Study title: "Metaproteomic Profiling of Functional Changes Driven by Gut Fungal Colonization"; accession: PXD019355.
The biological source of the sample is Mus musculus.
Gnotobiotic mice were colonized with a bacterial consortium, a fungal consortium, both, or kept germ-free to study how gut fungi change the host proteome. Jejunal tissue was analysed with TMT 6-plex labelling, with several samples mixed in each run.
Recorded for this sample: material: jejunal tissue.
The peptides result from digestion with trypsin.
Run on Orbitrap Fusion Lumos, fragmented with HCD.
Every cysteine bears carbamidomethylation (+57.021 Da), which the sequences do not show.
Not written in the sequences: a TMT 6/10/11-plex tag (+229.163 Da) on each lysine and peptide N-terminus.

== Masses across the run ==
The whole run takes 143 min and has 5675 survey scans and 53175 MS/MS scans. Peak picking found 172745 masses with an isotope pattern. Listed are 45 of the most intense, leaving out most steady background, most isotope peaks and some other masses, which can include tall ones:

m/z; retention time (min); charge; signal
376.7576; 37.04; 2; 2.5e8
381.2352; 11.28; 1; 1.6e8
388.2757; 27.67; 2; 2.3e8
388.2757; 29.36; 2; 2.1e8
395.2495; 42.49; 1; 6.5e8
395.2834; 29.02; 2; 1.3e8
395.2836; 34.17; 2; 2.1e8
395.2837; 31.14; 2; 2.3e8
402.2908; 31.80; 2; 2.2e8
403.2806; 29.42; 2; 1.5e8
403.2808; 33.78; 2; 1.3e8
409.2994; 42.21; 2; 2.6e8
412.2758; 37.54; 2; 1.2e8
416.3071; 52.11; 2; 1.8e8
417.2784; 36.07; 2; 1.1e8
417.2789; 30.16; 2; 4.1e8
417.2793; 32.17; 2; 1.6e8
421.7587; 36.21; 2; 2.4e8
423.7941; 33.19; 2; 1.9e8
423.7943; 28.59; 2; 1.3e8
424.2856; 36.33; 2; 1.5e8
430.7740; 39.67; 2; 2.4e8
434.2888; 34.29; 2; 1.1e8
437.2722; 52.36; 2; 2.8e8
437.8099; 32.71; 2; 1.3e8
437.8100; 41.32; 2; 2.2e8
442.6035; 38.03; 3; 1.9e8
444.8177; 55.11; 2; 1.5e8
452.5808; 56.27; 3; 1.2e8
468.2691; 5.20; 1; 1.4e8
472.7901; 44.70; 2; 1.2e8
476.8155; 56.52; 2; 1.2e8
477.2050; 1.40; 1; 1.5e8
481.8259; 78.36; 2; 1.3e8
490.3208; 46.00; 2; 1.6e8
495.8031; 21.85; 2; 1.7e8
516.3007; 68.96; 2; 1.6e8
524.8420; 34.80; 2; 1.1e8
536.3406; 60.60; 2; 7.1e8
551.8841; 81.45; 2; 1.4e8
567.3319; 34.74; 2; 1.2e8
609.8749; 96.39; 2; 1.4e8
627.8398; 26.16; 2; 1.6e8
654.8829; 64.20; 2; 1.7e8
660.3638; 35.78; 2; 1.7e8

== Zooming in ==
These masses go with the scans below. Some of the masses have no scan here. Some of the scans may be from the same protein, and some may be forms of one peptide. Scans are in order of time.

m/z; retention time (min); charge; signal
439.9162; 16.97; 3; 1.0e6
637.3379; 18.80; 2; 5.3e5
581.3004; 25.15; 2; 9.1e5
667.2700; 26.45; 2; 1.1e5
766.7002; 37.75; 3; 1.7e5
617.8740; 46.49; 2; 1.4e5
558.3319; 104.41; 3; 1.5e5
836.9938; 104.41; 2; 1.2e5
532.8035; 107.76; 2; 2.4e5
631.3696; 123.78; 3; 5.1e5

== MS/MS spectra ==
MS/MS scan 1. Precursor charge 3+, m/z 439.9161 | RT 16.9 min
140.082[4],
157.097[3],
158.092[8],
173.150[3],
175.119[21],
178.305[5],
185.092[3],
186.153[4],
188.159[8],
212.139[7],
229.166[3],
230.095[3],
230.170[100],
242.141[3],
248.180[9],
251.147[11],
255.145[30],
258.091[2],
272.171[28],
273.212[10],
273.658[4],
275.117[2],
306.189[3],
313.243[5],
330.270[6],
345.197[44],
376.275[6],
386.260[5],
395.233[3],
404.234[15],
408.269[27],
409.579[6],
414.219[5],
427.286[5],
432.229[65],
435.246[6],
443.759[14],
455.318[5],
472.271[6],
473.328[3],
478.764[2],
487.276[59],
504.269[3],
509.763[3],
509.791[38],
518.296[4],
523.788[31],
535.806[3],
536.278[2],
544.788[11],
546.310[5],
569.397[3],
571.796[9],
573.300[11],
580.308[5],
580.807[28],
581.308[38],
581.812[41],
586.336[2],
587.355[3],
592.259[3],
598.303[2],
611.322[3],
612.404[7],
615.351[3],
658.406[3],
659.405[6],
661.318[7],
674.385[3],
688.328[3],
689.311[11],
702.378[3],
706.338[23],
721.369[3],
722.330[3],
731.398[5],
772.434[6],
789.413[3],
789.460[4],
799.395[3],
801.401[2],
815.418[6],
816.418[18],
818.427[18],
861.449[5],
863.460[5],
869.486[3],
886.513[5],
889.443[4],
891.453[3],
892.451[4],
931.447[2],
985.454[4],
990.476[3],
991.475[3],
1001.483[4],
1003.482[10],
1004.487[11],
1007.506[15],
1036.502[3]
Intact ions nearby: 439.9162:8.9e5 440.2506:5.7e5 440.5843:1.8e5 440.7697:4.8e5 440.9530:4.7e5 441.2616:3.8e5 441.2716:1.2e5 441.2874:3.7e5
Fragment annotation: 175.119 -> y1 +R, 272.171 -> y2 +P, 789.460 -> y4 +CK, 395.233 -> y4++, 886.513 -> y5 +P, 443.759 -> y5++, 487.276 -> y6++ +S, 345.197 -> b1 +D, 432.229 -> b2 +S, 689.311 -> b4 +PC, 523.788 -> b5++ +K, 158.092 -> y1-NH3, 255.145 -> y2-NH3, 612.404 -> y3-NH3, 772.434 -> y4-NH3, 869.486 -> y5-NH3, 435.246 -> y5-NH3++, 478.764 -> y6-NH3++, 414.219 -> b2-H2O, 404.234 -> a2, 661.318 -> a4, 615.351 -> int(PCK), 702.378 -> int(SPCK), 230.170 -> tag ion
ID: DSPCKPR (99%)
From: Dipeptidyl peptidase 1 (Ctsc, P97821)

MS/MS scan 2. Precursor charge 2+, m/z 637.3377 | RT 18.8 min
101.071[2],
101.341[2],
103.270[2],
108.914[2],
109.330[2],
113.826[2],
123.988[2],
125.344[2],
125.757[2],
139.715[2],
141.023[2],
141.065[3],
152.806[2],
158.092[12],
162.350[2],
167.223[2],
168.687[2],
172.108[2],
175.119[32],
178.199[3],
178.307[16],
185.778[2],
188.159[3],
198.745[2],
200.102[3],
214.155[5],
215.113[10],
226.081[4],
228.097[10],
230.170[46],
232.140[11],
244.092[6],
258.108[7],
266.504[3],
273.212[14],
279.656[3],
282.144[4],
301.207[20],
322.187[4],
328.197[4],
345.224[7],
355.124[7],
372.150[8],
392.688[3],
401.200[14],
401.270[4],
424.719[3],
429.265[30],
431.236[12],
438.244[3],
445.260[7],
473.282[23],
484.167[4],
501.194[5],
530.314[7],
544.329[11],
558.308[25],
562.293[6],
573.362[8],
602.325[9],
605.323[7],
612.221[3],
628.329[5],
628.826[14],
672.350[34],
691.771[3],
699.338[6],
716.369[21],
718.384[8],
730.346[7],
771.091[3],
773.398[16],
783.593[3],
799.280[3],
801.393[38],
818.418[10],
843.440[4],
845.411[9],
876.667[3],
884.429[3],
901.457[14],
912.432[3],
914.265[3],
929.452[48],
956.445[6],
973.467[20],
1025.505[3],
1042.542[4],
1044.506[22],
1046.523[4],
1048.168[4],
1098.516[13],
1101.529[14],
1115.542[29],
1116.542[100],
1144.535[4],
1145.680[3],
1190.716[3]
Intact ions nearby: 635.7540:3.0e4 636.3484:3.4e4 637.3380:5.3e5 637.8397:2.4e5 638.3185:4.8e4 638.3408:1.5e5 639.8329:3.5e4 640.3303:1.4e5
Fragment annotation: 175.119 -> y1 +R, 232.140 -> y2 +G, 345.224 -> y3 +I, 473.282 -> y4 +Q, 602.325 -> y5 +E, 716.369 -> y6 +N, 845.411 -> y7 +E, 973.467 -> y8 +Q, 301.207 -> b1 +A, 429.265 -> b2 +Q, 558.308 -> b3 +E, 672.350 -> b4 +N, 801.393 -> b5 +E, 929.452 -> b6 +Q, 1042.542 -> b7 +I, 158.092 -> y1-NH3, 215.113 -> y2-NH3, 328.197 -> y3-NH3, 699.338 -> y6-NH3, 956.445 -> y8-NH3, 912.432 -> b6-NH3, 1025.505 -> b7-NH3, 273.212 -> a1, 401.270 -> a2, 530.314 -> a3, 773.398 -> a5, 901.457 -> a6, 628.329 -> precursor-H2O++, 628.826 -> precursor-NH3++, 226.081 -> int(EN-H2O), 244.092 -> int(EN), 258.108 -> int(QE), 372.150 -> int(QEN), 501.194 -> int(QENE), 101.071 -> Q immonium, 230.170 -> tag ion
ID: AQENEQIGR (99%)
From: Triacylglycerol hydrolase DDHD2 (Ddhd2, Q80Y98)

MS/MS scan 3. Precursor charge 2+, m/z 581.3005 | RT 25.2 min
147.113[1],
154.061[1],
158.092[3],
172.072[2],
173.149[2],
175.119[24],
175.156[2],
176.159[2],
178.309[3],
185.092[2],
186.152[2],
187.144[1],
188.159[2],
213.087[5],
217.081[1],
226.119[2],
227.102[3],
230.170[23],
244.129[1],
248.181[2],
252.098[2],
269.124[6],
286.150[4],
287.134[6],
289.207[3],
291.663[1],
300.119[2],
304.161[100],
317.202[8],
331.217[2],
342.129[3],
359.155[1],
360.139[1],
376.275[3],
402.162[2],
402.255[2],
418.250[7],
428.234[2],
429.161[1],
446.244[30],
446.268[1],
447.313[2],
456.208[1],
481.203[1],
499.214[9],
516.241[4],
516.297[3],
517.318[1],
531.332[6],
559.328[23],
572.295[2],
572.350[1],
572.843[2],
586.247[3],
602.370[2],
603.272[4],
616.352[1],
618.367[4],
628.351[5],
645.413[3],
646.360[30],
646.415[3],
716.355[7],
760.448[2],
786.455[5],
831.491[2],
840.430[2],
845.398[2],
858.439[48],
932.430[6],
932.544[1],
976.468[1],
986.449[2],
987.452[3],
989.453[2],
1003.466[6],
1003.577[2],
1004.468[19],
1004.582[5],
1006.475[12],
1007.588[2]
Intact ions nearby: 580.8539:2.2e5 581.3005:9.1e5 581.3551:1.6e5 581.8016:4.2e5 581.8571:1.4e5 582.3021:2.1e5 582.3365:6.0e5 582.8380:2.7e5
Fragment annotation: 175.119 -> y1 +R, 304.161 -> y2 +E, 516.241 -> y4 +PD, 603.272 -> y5 +S, 716.355 -> y6 +I, 845.398 -> y7 +E, 317.202 -> b1 +S, 446.244 -> b2 +E, 559.328 -> b3 +I, 646.360 -> b4 +S, 858.439 -> b6 +PD, 158.092 -> y1-NH3, 286.150 -> y2-H2O, 287.134 -> y2-NH3, 402.162 -> y3-NH3, 499.214 -> y4-NH3, 586.247 -> y5-NH3, 428.234 -> b2-H2O, 628.351 -> b4-H2O, 840.430 -> b6-H2O, 289.207 -> a1, 418.250 -> a2, 531.332 -> a3, 618.367 -> a4, 572.295 -> precursor-H2O++, 185.092 -> int(SP), 213.087 -> int(PD), 300.119 -> int(SPD), 342.129 -> int(PDE), 429.161 -> int(SPDE), 230.170 -> tag ion
ID: SEISPDER (99%)
From: SEC24 homolog D, COPII coat complex component (Sec24d, Q6NXL1)

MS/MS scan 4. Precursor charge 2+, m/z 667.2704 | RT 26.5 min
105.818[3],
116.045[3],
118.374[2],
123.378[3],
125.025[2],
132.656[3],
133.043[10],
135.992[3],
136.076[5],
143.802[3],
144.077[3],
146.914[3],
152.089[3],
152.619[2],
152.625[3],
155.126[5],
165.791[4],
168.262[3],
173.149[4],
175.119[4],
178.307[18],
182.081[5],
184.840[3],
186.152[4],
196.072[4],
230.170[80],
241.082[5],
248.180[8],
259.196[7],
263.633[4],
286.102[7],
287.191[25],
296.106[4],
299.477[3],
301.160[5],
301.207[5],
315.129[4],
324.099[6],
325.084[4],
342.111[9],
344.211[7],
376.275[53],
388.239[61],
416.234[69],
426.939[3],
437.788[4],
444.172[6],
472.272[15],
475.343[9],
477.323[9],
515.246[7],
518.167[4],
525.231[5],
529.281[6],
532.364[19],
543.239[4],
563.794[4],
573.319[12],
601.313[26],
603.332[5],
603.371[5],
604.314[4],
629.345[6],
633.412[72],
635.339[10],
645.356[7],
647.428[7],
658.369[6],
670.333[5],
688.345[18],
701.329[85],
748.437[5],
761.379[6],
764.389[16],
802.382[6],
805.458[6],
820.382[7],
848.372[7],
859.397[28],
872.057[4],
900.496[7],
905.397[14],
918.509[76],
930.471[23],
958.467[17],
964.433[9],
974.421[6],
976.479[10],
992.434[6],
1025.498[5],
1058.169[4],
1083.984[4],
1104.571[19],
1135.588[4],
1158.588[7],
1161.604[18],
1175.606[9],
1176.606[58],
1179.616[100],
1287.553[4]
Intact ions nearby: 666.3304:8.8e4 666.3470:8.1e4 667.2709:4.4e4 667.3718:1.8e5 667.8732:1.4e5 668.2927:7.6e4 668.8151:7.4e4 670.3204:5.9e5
Fragment annotation: 182.081 -> y1 +Y, 342.111 -> y2 +C, 344.211 -> b1 +N, 472.272 -> b2 +Q, 601.313 -> b3 +E, 688.345 -> b4 +S, 848.372 -> b5 +C, 905.397 -> b6 +G, 992.434 -> b7 +S, 324.099 -> y2-H2O, 670.333 -> b4-H2O, 974.421 -> b7-H2O, 573.319 -> a3, 820.382 -> a5, 964.433 -> a7, 133.043 -> C(cam) immonium, 136.076 -> Y immonium, 230.170 -> tag ion
ID: NQESCGSCY (90%)
From: Dipeptidyl peptidase 1 (Ctsc, P97821)

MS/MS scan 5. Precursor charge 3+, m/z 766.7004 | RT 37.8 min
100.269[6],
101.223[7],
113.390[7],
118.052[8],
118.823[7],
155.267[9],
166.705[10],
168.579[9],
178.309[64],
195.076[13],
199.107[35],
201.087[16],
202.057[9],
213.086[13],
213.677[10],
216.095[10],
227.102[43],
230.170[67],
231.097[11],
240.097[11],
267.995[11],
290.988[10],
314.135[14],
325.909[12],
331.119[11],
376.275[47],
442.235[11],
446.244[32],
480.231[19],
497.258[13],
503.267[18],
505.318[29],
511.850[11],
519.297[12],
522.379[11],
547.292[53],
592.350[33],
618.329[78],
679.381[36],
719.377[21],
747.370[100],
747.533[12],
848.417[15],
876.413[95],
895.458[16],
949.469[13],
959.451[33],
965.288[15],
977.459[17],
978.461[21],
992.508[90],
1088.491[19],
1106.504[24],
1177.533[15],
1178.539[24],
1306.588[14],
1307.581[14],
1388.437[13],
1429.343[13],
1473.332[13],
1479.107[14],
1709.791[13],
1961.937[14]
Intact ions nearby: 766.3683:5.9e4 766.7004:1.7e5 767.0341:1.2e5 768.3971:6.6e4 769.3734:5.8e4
Fragment annotation: 376.275 -> y1 +K, 505.318 -> y2 +E, 592.350 -> y3 +S, 679.381 -> y4 +S, 895.458 -> y6 +ES, 992.508 -> y7 +P, 446.244 -> b2 +SE, 547.292 -> b3 +T, 618.329 -> b4 +A, 747.370 -> b5 +E, 876.413 -> b6 +E, 977.459 -> b7 +T, 1106.504 -> b8 +E, 1177.533 -> b9 +A, 1306.588 -> b10 +E, 959.451 -> b7-H2O, 1088.491 -> b8-H2O, 519.297 -> a3, 719.377 -> a5, 848.417 -> a6, 949.469 -> a7, 199.107 -> int(EP-CO), 201.087 -> int(AE), 213.086 -> int(ET-H2O), 227.102 -> int(EP), 231.097 -> int(ET), 314.135 -> int(PES), 230.170 -> tag ion, 978.461 -> b7 iso1, 1307.581 -> b10 iso1
ID: SETAEETEAEPESSSEK (99%)
From: Triacylglycerol hydrolase DDHD2 (Ddhd2, Q80Y98)

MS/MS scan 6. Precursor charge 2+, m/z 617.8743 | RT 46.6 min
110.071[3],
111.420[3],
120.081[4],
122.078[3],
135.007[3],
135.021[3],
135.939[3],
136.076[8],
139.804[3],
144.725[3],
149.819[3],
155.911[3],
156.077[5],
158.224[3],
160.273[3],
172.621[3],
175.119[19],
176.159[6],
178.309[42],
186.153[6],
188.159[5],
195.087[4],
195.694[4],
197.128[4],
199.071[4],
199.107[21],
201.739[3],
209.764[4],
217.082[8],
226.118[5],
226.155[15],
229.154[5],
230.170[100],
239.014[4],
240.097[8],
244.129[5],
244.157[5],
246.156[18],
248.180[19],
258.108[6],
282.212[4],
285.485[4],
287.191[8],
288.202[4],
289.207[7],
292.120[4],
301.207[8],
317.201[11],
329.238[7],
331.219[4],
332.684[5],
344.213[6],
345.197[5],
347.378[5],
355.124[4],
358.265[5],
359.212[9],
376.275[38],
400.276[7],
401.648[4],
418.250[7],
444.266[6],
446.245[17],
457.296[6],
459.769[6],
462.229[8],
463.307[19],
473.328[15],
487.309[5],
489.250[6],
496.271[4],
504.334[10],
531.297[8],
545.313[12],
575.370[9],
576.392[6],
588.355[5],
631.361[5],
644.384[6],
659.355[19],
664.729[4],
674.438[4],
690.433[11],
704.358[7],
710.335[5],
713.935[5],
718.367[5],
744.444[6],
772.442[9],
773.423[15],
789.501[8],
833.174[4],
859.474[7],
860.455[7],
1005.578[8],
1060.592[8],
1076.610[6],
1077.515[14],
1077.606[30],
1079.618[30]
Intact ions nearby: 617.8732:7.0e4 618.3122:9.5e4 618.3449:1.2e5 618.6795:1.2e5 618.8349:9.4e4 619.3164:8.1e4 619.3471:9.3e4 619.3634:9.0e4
Fragment annotation: 376.275 -> y1 +K, 463.307 -> y2 +S, 576.392 -> y3 +I, 690.433 -> y4 +N, 789.501 -> y5 +V, 317.201 -> b1 +S, 446.245 -> b2 +E, 545.313 -> b3 +V, 659.355 -> b4 +N, 772.442 -> b5 +I, 859.474 -> b6 +S, 358.265 -> y1-H2O, 289.207 -> a1, 418.250 -> a2, 631.361 -> a4, 744.444 -> a5, 230.170 -> tag ion
ID: SEVNISK (95%)
From: Triacylglycerol hydrolase DDHD2 (Ddhd2, Q80Y98) (or a close relative)

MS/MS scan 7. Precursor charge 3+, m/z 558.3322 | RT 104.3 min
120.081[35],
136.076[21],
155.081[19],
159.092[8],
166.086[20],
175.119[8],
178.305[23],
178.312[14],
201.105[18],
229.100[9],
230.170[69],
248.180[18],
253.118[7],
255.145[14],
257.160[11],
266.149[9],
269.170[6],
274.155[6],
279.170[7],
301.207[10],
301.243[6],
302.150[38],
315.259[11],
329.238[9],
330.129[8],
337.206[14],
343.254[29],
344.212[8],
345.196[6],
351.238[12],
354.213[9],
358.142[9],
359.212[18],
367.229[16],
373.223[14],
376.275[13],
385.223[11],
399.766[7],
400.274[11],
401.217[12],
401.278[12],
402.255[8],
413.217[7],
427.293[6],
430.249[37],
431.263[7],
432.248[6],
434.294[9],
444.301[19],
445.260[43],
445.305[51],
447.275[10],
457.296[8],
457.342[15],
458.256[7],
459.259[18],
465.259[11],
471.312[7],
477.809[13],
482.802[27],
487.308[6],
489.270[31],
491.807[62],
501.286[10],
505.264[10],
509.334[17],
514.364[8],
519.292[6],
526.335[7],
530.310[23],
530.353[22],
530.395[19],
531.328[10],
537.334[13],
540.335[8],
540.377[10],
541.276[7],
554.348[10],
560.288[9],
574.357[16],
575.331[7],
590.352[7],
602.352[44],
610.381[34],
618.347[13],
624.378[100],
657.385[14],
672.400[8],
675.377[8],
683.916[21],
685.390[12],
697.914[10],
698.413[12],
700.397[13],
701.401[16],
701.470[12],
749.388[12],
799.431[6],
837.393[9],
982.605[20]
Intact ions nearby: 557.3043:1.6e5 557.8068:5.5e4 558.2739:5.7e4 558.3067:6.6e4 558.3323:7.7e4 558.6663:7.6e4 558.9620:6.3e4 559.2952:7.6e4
Fragment annotation: 166.086 -> y1 +F, 279.170 -> y2 +I, 344.212 -> b1 +N, 701.470 -> b2 +K, 351.238 -> b2++, 399.766 -> b3++ +P, 982.605 -> b5 +PS, 491.807 -> b5++, 540.335 -> b6++ +P, 624.378 -> b8++ +PA, 697.914 -> b9++ +F, 482.802 -> b5-H2O++, 531.328 -> b6-H2O++, 266.149 -> int(PPA), 413.217 -> int(PPAF), 120.081 -> F immonium, 230.170 -> tag ion, 698.413 -> b9++ iso1
ID: NKPPSPPAFIF (99%)
From: SEC24 homolog D, COPII coat complex component (Sec24d, Q6NXL1)

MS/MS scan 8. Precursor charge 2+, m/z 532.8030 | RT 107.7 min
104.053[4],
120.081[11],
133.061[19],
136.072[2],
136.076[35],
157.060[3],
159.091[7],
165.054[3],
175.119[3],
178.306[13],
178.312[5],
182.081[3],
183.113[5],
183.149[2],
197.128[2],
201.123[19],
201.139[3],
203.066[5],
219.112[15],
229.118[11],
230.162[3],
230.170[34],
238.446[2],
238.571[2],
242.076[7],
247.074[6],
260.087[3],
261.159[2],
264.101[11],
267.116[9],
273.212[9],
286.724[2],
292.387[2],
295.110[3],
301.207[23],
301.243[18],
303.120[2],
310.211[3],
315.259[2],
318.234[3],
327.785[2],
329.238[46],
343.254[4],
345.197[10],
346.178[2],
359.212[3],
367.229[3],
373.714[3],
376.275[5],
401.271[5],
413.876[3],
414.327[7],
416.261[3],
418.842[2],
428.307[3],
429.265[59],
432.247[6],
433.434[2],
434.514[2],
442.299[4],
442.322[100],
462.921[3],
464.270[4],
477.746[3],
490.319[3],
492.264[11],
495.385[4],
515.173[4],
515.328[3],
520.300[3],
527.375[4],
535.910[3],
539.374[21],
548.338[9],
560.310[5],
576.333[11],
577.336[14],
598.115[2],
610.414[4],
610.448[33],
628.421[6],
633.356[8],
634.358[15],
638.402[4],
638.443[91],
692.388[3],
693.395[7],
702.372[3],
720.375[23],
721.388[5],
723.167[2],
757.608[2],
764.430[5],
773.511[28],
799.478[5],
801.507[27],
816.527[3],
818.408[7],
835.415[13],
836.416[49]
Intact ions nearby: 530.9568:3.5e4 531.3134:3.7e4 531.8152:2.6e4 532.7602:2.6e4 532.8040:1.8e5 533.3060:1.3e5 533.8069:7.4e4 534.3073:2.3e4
Fragment annotation: 133.061 -> y1 +N, 264.101 -> y2 +M, 329.238 -> b1 +V, 442.322 -> b2 +L, 539.374 -> b3 +P, 638.443 -> b4 +V, 801.507 -> b5 +Y, 247.074 -> y2-NH3, 301.243 -> a1, 414.327 -> a2, 610.448 -> a4, 773.511 -> a5, 310.211 -> int(LPV), 104.053 -> M immonium, 136.076 -> Y immonium, 230.170 -> tag ion
ID: VLPVYMN (98%)
From: SEC24 homolog D, COPII coat complex component (Sec24d, Q6NXL1)

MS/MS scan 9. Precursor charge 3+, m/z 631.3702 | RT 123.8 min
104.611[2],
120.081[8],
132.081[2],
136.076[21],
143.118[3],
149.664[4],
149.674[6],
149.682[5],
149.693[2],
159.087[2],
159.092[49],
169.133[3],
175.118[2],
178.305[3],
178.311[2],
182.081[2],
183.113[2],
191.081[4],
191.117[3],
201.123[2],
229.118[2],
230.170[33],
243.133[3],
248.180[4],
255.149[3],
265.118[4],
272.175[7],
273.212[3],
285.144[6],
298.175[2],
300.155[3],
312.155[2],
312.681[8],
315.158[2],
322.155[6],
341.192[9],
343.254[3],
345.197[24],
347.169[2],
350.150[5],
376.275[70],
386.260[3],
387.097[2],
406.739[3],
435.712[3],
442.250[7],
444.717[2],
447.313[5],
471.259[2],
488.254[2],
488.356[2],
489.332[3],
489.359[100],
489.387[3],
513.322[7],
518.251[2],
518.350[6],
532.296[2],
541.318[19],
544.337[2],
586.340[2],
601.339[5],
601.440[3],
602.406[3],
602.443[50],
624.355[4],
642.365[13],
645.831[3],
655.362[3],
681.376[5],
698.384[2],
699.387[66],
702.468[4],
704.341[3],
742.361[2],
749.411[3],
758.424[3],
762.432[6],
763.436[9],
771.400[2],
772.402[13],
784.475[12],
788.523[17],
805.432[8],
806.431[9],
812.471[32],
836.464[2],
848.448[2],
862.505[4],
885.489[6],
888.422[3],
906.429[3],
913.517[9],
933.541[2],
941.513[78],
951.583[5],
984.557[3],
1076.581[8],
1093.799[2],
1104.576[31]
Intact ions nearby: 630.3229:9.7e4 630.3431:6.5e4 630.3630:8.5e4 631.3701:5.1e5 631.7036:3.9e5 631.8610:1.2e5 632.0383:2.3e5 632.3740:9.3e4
Fragment annotation: 376.275 -> y1 +K, 489.359 -> y2 +I, 602.443 -> y3 +I, 788.523 -> y4 +W, 951.583 -> y5 +Y, 345.197 -> b1 +D, 442.250 -> b2 +P, 541.318 -> b3 +V, 642.365 -> b4 +T, 699.387 -> b5 +G, 812.471 -> b6 +I, 941.513 -> b7 +E, 1104.576 -> b8 +Y, 624.355 -> b4-H2O, 681.376 -> b5-H2O, 513.322 -> a3, 784.475 -> a6, 913.517 -> a7, 1076.581 -> a8, 183.113 -> int(VT-H2O), 201.123 -> int(VT), 243.133 -> int(IE), 298.175 -> int(PVT), 300.155 -> int(GIE), 322.155 -> int(YW-CO), 350.150 -> int(YW), 136.076 -> Y immonium, 159.092 -> W immonium, 230.170 -> tag ion
ID: DPVTGIEYWIIK (99%)
From: Dipeptidyl peptidase 1 (Ctsc, P97821)

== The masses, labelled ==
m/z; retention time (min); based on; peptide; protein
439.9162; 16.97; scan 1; DSPCKPR; Ctsc
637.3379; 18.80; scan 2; AQENEQIGR; Ddhd2
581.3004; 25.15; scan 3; SEISPDER; Sec24d
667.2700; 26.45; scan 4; NQESCGSCY; Ctsc
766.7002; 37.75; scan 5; SETAEETEAEPESSSEK; Ddhd2
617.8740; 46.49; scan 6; SEVNISK; Ddhd2 (or a close relative)
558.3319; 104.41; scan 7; NKPPSPPAFIF; Sec24d
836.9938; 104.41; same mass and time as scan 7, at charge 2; NKPPSPPAFIF; Sec24d
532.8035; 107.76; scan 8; VLPVYMN; Sec24d
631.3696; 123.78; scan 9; DPVTGIEYWIIK; Ctsc

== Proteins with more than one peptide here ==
- Scans 1, 4 and 9: 3 peptides of Dipeptidyl peptidase 1 (Ctsc, P97821). These scans cover residues 250-258, 327-333 and 414-425 of its 462 residues.
- Scans 2, 5 and 6: 3 peptides of Triacylglycerol hydrolase DDHD2 (Ddhd2, Q80Y98). These scans cover residues 256-264, 458-464 and 601-617 of its 699 residues. 1 of the peptides could also come from a close relative.
- Scans 3, 7 and 8: 3 peptides of SEC24 homolog D, COPII coat complex component (Sec24d, Q6NXL1). These scans cover residues 434-444, 841-847 and 859-866 of its 1032 residues.